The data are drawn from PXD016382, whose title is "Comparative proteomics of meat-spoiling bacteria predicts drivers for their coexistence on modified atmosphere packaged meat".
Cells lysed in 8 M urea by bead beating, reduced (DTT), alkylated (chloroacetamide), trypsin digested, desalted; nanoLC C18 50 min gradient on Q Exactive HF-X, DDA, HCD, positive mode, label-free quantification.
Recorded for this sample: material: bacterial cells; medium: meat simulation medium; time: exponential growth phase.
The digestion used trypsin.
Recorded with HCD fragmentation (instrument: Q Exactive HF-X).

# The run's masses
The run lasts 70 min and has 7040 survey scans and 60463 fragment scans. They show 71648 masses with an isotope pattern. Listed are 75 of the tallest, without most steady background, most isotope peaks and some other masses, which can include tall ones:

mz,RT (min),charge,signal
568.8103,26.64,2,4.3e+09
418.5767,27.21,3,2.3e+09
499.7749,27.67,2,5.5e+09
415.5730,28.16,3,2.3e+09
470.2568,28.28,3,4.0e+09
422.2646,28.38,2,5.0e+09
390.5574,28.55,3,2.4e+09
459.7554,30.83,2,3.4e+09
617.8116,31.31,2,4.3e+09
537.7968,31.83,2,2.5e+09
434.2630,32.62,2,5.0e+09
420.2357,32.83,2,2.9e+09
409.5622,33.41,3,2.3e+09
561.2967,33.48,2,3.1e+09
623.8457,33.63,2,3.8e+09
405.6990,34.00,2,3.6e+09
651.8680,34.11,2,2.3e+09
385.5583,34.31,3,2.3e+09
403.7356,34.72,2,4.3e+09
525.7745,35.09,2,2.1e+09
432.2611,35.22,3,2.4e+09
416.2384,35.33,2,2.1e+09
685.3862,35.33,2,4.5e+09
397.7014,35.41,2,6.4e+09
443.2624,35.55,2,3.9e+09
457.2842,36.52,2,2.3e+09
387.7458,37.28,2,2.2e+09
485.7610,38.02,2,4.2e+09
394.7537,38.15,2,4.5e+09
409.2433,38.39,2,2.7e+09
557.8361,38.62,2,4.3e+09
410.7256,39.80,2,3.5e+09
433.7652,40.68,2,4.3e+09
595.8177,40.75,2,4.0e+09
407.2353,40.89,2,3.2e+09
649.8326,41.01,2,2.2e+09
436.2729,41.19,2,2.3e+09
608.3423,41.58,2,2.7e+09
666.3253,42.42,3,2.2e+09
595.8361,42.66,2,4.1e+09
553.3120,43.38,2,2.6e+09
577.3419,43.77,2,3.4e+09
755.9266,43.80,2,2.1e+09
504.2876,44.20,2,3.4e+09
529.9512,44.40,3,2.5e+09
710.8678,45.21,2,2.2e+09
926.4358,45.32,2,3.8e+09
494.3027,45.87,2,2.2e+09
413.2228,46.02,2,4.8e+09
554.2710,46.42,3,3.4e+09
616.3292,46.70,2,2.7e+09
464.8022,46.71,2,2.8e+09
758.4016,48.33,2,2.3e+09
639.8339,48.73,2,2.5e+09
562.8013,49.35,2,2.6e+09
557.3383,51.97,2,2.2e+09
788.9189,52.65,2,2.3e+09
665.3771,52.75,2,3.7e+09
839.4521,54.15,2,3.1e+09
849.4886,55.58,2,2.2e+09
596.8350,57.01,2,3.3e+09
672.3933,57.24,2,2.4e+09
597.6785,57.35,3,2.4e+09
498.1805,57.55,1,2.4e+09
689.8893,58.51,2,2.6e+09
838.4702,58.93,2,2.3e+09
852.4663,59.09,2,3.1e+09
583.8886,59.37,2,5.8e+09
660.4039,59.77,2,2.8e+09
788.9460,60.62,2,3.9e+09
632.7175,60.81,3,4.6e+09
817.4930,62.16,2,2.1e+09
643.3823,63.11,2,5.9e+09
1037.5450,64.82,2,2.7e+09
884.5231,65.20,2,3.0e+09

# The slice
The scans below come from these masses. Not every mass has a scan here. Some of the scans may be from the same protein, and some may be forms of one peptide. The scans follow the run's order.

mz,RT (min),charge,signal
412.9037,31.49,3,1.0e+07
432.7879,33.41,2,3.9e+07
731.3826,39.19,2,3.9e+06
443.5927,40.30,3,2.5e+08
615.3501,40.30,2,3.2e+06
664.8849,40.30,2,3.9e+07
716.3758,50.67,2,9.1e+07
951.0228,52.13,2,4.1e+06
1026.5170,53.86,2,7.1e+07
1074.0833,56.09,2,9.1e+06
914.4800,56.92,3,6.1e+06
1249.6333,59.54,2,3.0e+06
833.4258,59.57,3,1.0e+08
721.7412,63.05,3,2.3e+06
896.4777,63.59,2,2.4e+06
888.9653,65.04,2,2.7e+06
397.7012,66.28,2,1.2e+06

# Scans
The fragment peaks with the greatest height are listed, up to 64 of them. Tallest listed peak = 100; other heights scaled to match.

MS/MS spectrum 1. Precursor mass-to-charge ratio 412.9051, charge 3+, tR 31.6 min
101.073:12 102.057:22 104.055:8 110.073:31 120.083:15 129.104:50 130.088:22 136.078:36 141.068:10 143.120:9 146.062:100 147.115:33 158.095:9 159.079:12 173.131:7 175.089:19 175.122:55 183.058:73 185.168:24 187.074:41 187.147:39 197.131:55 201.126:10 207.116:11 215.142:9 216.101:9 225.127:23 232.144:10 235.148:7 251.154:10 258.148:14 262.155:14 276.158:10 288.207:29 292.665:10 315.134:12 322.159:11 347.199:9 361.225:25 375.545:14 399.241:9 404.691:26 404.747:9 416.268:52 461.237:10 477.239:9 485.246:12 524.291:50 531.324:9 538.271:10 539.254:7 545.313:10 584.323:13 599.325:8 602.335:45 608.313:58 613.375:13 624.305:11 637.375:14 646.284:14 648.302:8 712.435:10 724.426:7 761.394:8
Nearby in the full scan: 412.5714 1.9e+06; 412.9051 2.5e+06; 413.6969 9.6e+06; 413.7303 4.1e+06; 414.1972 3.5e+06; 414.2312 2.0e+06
Candidate sequences:
1) TSKGPQIYVSR as its M+1 isotope, secure, 99%
Source protein: Transcription termination/antitermination protein NusA (nusA, A0A1D2LU93)
Annotation: Imm-Q (101.073) | Imm-Y (136.078) | y1-NH3+ (158.095) | y1+ (175.122) | y2+ (262.155) | y3+ (361.225) | y4+ (524.291) | b6+ (599.325) | y5+ (637.375)

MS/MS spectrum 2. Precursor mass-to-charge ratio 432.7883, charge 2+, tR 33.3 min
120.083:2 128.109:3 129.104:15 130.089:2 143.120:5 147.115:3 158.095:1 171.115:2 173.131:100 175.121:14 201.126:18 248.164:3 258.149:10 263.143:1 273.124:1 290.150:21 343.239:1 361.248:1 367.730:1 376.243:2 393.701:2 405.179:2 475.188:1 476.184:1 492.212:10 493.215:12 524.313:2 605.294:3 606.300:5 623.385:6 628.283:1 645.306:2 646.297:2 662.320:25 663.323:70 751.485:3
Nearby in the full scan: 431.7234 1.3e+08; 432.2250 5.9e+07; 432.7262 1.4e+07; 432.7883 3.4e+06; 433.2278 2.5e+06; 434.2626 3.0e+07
Candidate sequences:
1) IKVYITK, probable, 90%
Source protein: Transcription termination/antitermination protein NusA (nusA, A0A1D2LU93)
Annotation: y1-H2O+ (129.104) | y1-NH3+ (130.089) | y1+ (147.115) | y2+ (248.164) | y3-H2O+ (343.239) | y3+ (361.248) | y6-NH3++ (367.730) | y6++ (376.243) | y4+ (524.313) | y5+ (623.385) | y6+ (751.485)
Probably co-isolated: SLGLSDDR (2+, m/z 431.72): y1+ (175.121) | b2+ (201.126) | b3+ (258.149) | y2+ (290.150) | y3+ (405.179) | y4+ (492.212) | y5+ (605.294) | y6+ (662.320)

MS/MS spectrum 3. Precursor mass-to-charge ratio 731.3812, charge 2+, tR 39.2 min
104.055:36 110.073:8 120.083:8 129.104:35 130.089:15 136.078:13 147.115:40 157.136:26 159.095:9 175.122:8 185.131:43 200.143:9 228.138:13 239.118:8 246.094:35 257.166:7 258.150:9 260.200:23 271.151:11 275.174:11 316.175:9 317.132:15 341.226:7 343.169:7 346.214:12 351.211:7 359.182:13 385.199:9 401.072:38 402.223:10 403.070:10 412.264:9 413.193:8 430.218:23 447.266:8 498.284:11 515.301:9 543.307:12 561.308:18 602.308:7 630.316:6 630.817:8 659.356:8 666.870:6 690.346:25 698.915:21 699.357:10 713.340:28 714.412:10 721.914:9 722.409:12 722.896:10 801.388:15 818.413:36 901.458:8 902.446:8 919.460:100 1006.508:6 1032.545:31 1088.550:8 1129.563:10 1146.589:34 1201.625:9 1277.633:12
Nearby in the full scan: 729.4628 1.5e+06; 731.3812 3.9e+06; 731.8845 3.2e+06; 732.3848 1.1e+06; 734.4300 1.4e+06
Candidate sequences:
1) LAMNLTQENTAQK, secure, 99%
Source protein: XRE family transcriptional regulator (CNY62_04590, A0A1D2L3C7)
Annotation: Imm-M (104.055) | y1-H2O+ (129.104) | y1-NH3+ (130.089) | y1+ (147.115) | a2+ (157.136) | b2+ (185.131) | int(NL-CO) (200.143) | int(NL) (228.138) | int(MN) (246.094) | y2-H2O+ (257.166) | y2-NH3+ (258.150) | y2+ (275.174) | b3+ (316.175) | int(AMN) (317.132) | y3+ (346.214) | int(MNL) (359.182) | a4+ (402.223) | b4-NH3+ (413.193) | b4+ (430.218) | y4+ (447.266) | b5+ (543.307) | y5+ (561.308) | y11-H2O++ (630.316) | y11-H2O++ M+1 (630.817) | y6+ (690.346) | y7-NH3+ (801.388) | y7+ (818.413) | b8+ (901.458) | y8+ (919.460) | y9+ (1032.545) | y10-NH3+ (1129.563) | y10+ (1146.589) | y11+ (1277.633)

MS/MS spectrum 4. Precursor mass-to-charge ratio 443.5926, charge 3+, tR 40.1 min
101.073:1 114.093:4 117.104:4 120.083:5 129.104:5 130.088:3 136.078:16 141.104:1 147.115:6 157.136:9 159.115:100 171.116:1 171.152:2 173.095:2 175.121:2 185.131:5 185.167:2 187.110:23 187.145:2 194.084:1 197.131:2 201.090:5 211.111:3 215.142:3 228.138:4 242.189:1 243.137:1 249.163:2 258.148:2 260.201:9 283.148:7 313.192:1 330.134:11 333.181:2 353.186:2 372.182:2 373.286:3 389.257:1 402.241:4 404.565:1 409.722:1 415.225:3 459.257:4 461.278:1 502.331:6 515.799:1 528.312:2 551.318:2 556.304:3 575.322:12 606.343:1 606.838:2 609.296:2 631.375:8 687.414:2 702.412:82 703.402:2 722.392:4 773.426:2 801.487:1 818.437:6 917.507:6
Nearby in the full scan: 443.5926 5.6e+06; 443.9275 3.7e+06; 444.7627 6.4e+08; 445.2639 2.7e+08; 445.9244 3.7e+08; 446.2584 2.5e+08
Candidate sequences:
1) VQAIVDELKGEK, probable, 90%
Source protein: Transcription termination/antitermination protein NusA (nusA, A0A1D2LU93)
Annotation: Imm-Q (101.073) | y1-H2O+ (129.104) | y1-NH3+ (130.088) | y1+ (147.115) | b2-NH3+ (211.111) | b2+ (228.138) | y2-H2O+ (258.148) | y3+ (333.181) | y7++ (409.722) | y8++ (459.257) | y4+ (461.278) | y9++ (515.799) | y10++ (551.318) | y11-H2O++ (606.343) | y11-NH3++ (606.838) | y6+ (703.402) | y7+ (818.437) | y8+ (917.507)

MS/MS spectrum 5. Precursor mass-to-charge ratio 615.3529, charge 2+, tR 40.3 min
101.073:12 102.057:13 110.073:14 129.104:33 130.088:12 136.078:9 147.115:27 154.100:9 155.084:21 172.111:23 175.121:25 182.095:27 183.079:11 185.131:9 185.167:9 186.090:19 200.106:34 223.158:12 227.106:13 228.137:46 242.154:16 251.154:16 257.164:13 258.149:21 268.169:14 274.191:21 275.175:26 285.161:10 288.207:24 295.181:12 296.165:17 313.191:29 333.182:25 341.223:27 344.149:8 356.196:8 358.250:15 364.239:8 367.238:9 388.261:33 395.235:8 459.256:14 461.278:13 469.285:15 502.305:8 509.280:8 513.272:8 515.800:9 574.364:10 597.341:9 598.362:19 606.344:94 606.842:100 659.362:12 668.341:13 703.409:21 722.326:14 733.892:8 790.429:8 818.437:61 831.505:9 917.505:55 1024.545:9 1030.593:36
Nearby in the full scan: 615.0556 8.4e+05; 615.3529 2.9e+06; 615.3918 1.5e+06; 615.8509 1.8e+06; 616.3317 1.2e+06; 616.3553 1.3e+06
Against scan 4, this peptide measures about 99.06 Da lighter. The two peak together, so the shorter may have broken off the longer in the ion source. The peaks in common include scan 4's y1+, y3+, y4+, y6+, y7+, y8+, y8++ and y9++.
Candidate sequences:
1) QAIVDELKGEK, secure, 99%
Source protein: Transcription termination/antitermination protein NusA (nusA, A0A1D2LU93)
Annotation: a1+ (101.073) | Imm-E (102.057) | y1-H2O+ (129.104) | y1-NH3+ (130.088) | y1+ (147.115) | a2+ (172.111) | b2-H2O+ (182.095) | b2-NH3+ (183.079) | int(AI) (185.131) | b2+ (200.106) | y2-H2O+ (258.149) | b3-H2O+ (295.181) | b3-NH3+ (296.165) | b3+ (313.191) | y3+ (333.182) | int(VDE) (344.149) | b4-NH3+ (395.235) | y8++ (459.256) | y4+ (461.278) | b5-H2O+ (509.280) | y9++ (515.800) | y5+ (574.364) | precursor-H2O++ (606.344) | precursor-NH3++ (606.842) | y6+ (703.409) | y7+ (818.437) | y8+ (917.505) | y9+ (1030.593)

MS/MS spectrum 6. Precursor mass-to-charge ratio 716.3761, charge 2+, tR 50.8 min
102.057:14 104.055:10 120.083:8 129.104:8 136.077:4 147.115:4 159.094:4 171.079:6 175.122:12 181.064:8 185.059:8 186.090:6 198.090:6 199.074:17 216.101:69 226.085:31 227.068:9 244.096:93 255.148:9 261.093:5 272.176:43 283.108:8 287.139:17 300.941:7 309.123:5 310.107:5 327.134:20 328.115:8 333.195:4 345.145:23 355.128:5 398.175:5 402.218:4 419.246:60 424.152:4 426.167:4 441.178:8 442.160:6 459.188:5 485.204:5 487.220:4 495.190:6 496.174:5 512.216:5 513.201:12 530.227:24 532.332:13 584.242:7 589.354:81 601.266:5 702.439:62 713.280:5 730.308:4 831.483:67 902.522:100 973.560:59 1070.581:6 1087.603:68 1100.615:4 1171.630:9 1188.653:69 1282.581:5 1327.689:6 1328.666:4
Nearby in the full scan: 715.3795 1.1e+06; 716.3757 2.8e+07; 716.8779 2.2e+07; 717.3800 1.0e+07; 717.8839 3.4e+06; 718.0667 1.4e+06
Candidate sequences:
1) NETNAAELGIFPR, secure, 99%
Source protein: Transcription termination/antitermination protein NusA (nusA, A0A1D2LU93)
Annotation: Imm-E (102.057) | Imm-F (120.083) | y1+ (175.122) | int(NA) (186.090) | a2+ (216.101) | b2-H2O+ (226.085) | b2-NH3+ (227.068) | b2+ (244.096) | y2-NH3+ (255.148) | y2+ (272.176) | int(TNA) (287.139) | b3-H2O+ (327.134) | b3-NH3+ (328.115) | b3+ (345.145) | y3-NH3+ (402.218) | y3+ (419.246) | b4-H2O+ (441.178) | b4-NH3+ (442.160) | b4+ (459.188) | b5-H2O+ (512.216) | b5-NH3+ (513.201) | b5+ (530.227) | y4+ (532.332) | b6-NH3+ (584.242) | y5+ (589.354) | b6+ (601.266) | y6+ (702.439) | b7-NH3+ (713.280) | b7+ (730.308) | y7+ (831.483) | y8+ (902.522) | y9+ (973.560) | y10-NH3+ (1070.581) | y10+ (1087.603) | y11-NH3+ (1171.630) | y11+ (1188.653)

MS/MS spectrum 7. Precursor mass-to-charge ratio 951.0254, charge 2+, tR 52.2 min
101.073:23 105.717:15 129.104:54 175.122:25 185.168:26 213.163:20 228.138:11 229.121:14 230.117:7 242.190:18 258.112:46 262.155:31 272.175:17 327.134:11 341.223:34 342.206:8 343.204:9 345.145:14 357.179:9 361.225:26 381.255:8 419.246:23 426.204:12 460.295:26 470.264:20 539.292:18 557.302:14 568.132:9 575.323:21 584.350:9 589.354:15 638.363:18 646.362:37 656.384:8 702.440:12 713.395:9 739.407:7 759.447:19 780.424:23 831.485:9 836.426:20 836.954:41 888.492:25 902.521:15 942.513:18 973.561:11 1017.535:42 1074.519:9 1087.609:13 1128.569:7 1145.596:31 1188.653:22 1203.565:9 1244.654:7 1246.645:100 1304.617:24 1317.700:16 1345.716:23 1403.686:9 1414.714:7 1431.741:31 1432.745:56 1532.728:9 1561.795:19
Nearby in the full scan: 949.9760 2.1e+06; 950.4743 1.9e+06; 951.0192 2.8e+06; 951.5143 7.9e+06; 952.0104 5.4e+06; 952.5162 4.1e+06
Compared with scan 6, the neutral mass is about 469.30 Da heavier. The peaks in common include that scan's y3+, y5+, y6+, y7+, y8+, y9+, y10+ and y11+. Shifted by that mass: that scan's b2+ to 713.395 (b6+ here).
Candidate sequences:
1) IDIKNETNAAELGIFPR, secure, 99%
Source protein: Transcription termination/antitermination protein NusA (nusA, A0A1D2LU93)
Annotation: y1+ (175.122) | b2+ (229.121) | y2+ (272.175) | int(NET-H2O) (327.134) | b3+ (342.206) | int(NET) (345.145) | y3+ (419.246) | b5+ (584.350) | y5+ (589.354) | y6+ (702.440) | b6+ (713.395) | y14++ (780.424) | y7+ (831.485) | y8+ (902.521) | precursor-NH3++ (942.513) | y9+ (973.561) | y10+ (1087.609) | y11+ (1188.653) | y12+ (1317.700) | y13-NH3+ (1414.714) | y13+ (1431.741)
Probably co-isolated: LVQESVTQEEIADVVSR (2+, m/z 951.50): b2+ (213.163) | y2+ (262.155) | b3+ (341.223) | y3+ (361.225) | y4+ (460.295) | b4+ (470.264) | b5+ (557.302) | y5+ (575.323) | y6+ (646.362) | y7+ (759.447) | y8+ (888.492) | y9+ (1017.535) | y10+ (1145.596) | y11+ (1246.645) | y12+ (1345.716) | y13+ (1432.745) | y14+ (1561.795)

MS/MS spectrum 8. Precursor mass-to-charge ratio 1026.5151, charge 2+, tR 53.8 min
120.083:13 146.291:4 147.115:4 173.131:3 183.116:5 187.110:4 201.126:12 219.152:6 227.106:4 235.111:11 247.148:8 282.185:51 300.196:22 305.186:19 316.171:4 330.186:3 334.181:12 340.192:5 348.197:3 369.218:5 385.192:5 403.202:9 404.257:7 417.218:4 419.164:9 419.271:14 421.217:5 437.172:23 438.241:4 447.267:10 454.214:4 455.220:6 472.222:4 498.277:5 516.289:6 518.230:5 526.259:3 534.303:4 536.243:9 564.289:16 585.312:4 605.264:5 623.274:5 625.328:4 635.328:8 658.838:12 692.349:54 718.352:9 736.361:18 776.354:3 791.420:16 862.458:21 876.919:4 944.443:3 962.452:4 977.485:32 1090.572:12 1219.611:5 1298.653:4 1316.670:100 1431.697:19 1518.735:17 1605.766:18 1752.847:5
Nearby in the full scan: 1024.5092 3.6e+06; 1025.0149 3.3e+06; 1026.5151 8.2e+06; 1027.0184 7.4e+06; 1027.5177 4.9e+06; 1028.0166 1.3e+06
Candidate sequences:
1) ISVFSSDPEIDAVGAC[Carbamidomethyl]VGTK, secure, 99%
Source protein: Transcription termination/antitermination protein NusA (nusA, A0A1D2LU93)
Annotation: Imm-F (120.083) | y1+ (147.115) | a2+ (173.131) | b2-H2O+ (183.116) | int(SV) (187.110) | b2+ (201.126) | int(VF-CO) (219.152) | int(PE) (227.106) | int(FS) (235.111) | int(VF) (247.148) | b3-H2O+ (282.185) | b3+ (300.196) | y3+ (305.186) | int(SVF-H2O) (316.171) | int(SVF) (334.181) | int(PEI) (340.192) | y4+ (404.257) | a4+ (419.271) | int(SVFS) (421.217) | int(FSSD) (437.172) | b4+ (447.267) | int(DPEI) (455.220) | b5-H2O+ (516.289) | int(PEIDA) (526.259) | b5+ (534.303) | y5+ (564.289) | int(PEIDAV) (625.328) | y6+ (635.328) | y13++ (658.838) | y7+ (692.349) | b7-H2O+ (718.352) | b7+ (736.361) | y8+ (791.420) | y9+ (862.458) | y17++ (876.919) | b9-H2O+ (944.443) | b9+ (962.452) | y10+ (977.485) | y11+ (1090.572) | y12+ (1219.611) | y13-H2O+ (1298.653) | y13+ (1316.670) | y14+ (1431.697) | y15+ (1518.735) | y16+ (1605.766) | y17+ (1752.847)

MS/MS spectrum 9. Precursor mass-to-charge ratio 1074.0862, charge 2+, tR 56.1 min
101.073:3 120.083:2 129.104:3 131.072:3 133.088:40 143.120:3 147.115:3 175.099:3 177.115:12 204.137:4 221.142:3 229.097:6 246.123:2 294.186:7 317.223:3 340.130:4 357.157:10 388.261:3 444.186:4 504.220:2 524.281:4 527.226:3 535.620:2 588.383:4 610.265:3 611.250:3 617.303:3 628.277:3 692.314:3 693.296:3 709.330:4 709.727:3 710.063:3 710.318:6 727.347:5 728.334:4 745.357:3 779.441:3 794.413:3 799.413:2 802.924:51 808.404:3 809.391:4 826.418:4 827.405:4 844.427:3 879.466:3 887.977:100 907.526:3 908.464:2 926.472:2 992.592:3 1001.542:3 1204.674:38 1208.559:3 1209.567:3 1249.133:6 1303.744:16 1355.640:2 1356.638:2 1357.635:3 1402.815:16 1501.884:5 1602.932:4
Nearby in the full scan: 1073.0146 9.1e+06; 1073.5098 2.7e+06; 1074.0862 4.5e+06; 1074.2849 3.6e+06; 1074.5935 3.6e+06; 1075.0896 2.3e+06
Candidate sequences:
1) NNQSTTVVVPDYQLSLAIGK, secure, 99%
Source protein: Transcription termination/antitermination protein NusA (nusA, A0A1D2LU93)
Annotation: Imm-Q (101.073) | y1-H2O+ (129.104) | y1+ (147.115) | y2+ (204.137) | b2+ (229.097) | y3+ (317.223) | b3-NH3+ (340.130) | b3+ (357.157) | y4+ (388.261) | b4+ (444.186) | b5-H2O+ (527.226) | y6+ (588.383) | int(PDYQL) (617.303) | b6-H2O+ (628.277) | b7-H2O+ (727.347) | b7-NH3+ (728.334) | b7+ (745.357) | b8-H2O+ (826.418) | b8-NH3+ (827.405) | b8+ (844.427) | b9-NH3+ (926.472) | y9+ (992.592) | y11+ (1204.674) | y12+ (1303.744) | y13+ (1402.815) | y14+ (1501.884) | y15+ (1602.932)

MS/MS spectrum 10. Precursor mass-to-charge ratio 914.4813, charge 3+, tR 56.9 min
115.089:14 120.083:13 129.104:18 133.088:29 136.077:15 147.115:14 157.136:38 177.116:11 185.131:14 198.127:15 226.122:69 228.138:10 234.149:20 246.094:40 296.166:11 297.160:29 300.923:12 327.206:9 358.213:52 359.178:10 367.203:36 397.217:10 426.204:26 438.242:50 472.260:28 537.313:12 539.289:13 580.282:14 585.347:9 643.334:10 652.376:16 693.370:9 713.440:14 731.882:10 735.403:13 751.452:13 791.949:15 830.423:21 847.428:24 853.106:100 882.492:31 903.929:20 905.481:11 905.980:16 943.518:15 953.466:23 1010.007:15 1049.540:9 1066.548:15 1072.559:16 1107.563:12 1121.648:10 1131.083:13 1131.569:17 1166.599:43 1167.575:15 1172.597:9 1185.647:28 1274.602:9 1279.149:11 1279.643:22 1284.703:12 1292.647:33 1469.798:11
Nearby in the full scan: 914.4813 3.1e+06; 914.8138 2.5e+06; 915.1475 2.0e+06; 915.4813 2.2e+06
Candidate sequences:
1) ALPQAELLVFENETHDSYVINPNK, probable, 90%
Source protein: Alpha/beta hydrolase (CNY62_02330, A0A1D2LP73)
Annotation: Imm-F (120.083) | y1-H2O+ (129.104) | Imm-Y (136.077) | y1+ (147.115) | a2+ (157.136) | b2+ (185.131) | int(PQA) (297.160) | int(VIN) (327.206) | y3+ (358.213) | int(PQAE) (426.204) | y4+ (472.260) | int(PQAEL) (539.289) | y5+ (585.347) | int(PQAELL) (652.376) | y22+++ (853.106) | y15++ (903.929) | y16++ (953.466) | y17++ (1010.007) | y9+ (1049.540) | y18++ (1066.548) | y19++ (1131.083) | y20++ (1166.599) | y22++ (1279.149) | y22++ M+1 (1279.643)

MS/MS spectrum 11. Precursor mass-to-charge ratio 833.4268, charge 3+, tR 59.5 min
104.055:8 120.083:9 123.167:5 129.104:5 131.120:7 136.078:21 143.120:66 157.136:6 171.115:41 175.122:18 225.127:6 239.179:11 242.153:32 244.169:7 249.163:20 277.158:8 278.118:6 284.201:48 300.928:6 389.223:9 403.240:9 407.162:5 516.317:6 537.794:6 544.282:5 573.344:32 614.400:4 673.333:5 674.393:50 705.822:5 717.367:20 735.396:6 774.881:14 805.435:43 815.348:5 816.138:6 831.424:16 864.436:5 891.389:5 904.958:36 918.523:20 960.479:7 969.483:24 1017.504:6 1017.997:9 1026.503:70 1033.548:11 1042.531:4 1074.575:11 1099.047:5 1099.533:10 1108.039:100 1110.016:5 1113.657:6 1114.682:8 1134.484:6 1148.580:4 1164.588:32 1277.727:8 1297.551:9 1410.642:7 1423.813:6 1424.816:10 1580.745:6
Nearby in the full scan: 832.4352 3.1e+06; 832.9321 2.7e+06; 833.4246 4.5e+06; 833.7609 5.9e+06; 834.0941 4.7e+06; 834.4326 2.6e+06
Candidate sequences:
1) GIIYNEFIDREDDIMTGIVER, secure, 99%
Source protein: Transcription termination/antitermination protein NusA (nusA, A0A1D2LU93)
Annotation: Imm-M (104.055) | Imm-F (120.083) | Imm-Y (136.078) | a2+ (143.120) | b2+ (171.115) | y1+ (175.122) | int(IY-CO) (249.163) | int(IY) (277.158) | int(YN) (278.118) | b3+ (284.201) | y3+ (403.240) | int(YNE) (407.162) | y4+ (516.317) | b5-NH3+ (544.282) | y5+ (573.344) | b6-NH3+ (673.333) | y6+ (674.393) | y12++ (717.367) | y13++ (774.881) | y7+ (805.435) | y14++ (831.424) | y15++ (904.958) | y8+ (918.523) | y16-H2O++ (960.479) | y16++ (969.483) | y17-H2O++ (1017.504) | y17-NH3++ (1017.997) | y17++ (1026.503) | y9+ (1033.548) | y18-NH3++ (1099.533) | y18++ (1108.039) | y10+ (1148.580) | y19++ (1164.588) | b13+ (1580.745)

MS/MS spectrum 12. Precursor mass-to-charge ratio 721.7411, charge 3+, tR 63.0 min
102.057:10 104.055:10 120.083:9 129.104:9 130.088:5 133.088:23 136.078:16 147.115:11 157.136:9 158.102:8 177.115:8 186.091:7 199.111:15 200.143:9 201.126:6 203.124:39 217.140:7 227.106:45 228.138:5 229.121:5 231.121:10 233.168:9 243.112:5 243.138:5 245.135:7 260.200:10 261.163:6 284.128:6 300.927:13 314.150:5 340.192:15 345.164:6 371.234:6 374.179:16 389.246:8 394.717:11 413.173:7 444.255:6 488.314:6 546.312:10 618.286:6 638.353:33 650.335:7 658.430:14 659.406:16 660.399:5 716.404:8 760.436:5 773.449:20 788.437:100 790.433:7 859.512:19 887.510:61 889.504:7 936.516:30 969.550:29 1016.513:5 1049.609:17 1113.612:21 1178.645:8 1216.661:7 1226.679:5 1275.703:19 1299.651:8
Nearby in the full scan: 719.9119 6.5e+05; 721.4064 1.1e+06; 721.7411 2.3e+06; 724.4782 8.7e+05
Candidate sequences:
1) RLFEIEVPEIYDGLVEIK as its M+1 isotope, secure, 99%
Source protein: Transcription termination/antitermination protein NusA (nusA, A0A1D2LU93)
Annotation: Imm-E (102.057) | Imm-F (120.083) | y1-H2O+ (129.104) | y1-NH3+ (130.088) | Imm-Y (136.078) | y1+ (147.115) | int(PE-CO) (199.111) | int(EV-CO) (201.126) | int(PE) (227.106) | int(EV) (229.121) | int(LF-CO) (233.168) | int(EI) (243.138) | y2+ (260.200) | int(LF) (261.163) | int(PEI) (340.192) | y3-H2O+ (371.234) | y3+ (389.246) | b7++ (444.255) | y4+ (488.314) | b4+ (546.312) | int(PEIYD) (618.286) | y11++ (638.353) | y6+ (658.430) | y7+ (773.449) | b6+ (788.437) | a7+ (859.512) | b7+ (887.510) | y8+ (936.516) | y9+ (1049.609) | b9+ (1113.612) | y10+ (1178.645) | b10+ (1226.679) | y11+ (1275.703)

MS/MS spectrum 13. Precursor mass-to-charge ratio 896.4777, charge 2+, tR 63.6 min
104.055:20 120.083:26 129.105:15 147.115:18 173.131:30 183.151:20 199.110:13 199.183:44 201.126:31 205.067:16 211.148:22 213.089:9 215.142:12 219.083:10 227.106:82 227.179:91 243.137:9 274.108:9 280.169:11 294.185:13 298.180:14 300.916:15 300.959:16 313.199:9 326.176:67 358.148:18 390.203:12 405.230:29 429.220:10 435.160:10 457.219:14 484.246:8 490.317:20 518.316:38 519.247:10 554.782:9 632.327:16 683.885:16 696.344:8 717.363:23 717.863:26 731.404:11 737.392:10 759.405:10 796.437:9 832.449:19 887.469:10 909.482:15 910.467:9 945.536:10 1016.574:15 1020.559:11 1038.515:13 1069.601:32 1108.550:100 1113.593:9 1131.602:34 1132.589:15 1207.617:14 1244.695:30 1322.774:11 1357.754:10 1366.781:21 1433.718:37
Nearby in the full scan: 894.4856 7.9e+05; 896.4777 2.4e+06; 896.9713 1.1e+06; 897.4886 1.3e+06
Candidate sequences:
1) M[Oxidation]GTELLDALTVLENEK, probable, 90%
Source protein: Transcription termination/antitermination protein NusA (nusA, A0A1D2LU93)
Annotation: Imm-M (104.055) | y1-H2O+ (129.105) | y1+ (147.115) | b2+ (205.067) | y3+ (390.203) | b4+ (435.160) | b5-CH4SO+ (484.246) | y4+ (519.247) | y5+ (632.327) | y6+ (731.404) | y7+ (832.449) | precursor-H2O++ (887.469) | y8+ (945.536) | y9+ (1016.574) | y10-H2O+ (1113.593) | y10+ (1131.602) | y11+ (1244.695)

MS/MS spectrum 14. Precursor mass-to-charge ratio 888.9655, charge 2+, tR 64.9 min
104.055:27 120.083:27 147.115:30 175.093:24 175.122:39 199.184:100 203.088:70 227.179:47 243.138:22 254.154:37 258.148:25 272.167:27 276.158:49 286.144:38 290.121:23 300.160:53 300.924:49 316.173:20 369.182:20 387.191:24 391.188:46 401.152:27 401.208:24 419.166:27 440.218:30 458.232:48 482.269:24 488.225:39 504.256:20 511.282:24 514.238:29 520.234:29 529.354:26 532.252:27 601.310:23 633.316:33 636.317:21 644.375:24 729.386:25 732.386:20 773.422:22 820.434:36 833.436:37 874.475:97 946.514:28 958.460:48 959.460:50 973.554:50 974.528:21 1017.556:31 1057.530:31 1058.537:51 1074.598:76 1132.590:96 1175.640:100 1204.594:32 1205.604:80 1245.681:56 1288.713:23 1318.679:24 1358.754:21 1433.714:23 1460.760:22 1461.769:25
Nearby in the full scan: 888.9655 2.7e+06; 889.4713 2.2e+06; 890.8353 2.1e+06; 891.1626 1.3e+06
Candidate sequences:
1) MGTELLDALTVLEN[Deamidated]EK, secure, 99%
Source protein: Transcription termination/antitermination protein NusA (nusA, A0A1D2LU93)
Annotation: Imm-M (104.055) | y1+ (147.115) | y2-H2O+ (258.148) | y2+ (276.158) | b3+ (290.121) | int(LDA) (300.160) | y3+ (391.188) | b4-H2O+ (401.152) | int(GTEL) (401.208) | b4+ (419.166) | a5+ (504.256) | b5-H2O+ (514.238) | y4+ (520.234) | b5+ (532.252) | y5+ (633.316) | y6+ (732.386) | y7+ (833.436) | y8+ (946.514) | y9+ (1017.556) | y10+ (1132.590) | y11+ (1245.681) | y12+ (1358.754)

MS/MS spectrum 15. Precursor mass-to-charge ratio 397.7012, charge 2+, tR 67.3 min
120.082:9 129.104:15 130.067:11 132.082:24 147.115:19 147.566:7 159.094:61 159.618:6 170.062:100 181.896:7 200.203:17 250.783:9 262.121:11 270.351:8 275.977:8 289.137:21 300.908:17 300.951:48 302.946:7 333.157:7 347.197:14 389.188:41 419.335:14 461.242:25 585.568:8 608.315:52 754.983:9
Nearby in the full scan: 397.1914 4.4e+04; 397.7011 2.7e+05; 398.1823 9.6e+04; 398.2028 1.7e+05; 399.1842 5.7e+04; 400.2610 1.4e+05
Candidate sequences: none found

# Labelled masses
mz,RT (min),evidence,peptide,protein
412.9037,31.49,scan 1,TSKGPQIYVSR as its M+1 isotope,nusA
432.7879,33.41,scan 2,IKVYITK,nusA
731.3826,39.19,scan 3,LAMNLTQENTAQK,XRE family transcriptional regulator (A0A1D2L3C7)
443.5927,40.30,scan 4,VQAIVDELKGEK,nusA
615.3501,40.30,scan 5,QAIVDELKGEK,nusA
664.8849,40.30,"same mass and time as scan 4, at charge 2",VQAIVDELKGEK,nusA
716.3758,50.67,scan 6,NETNAAELGIFPR,nusA
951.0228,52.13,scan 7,IDIKNETNAAELGIFPR,nusA
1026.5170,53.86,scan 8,ISVFSSDPEIDAVGAC[Carbamidomethyl]VGTK,nusA
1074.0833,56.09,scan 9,NNQSTTVVVPDYQLSLAIGK,nusA
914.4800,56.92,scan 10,ALPQAELLVFENETHDSYVINPNK,Alpha/beta hydrolase (A0A1D2LP73)
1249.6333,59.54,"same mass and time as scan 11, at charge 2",GIIYNEFIDREDDIMTGIVER,nusA
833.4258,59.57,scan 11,GIIYNEFIDREDDIMTGIVER,nusA
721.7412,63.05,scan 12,RLFEIEVPEIYDGLVEIK as its M+1 isotope,nusA
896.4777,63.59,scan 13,M[Oxidation]GTELLDALTVLENEK,nusA
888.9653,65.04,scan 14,MGTELLDALTVLEN[Deamidated]EK,nusA
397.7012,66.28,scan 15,unknown,-

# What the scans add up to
- Scans 1, 2, 4, 5, 6, 7, 8, 9, 11, 12, 13 and 14: 11 peptides of Transcription termination/antitermination protein NusA (nusA, A0A1D2LU93). These scans cover residues 1-16, 124-144, 178-184, 188-198, 206-223, 235-254, 258-269, 300-319 and 335-351 of its 397 residues.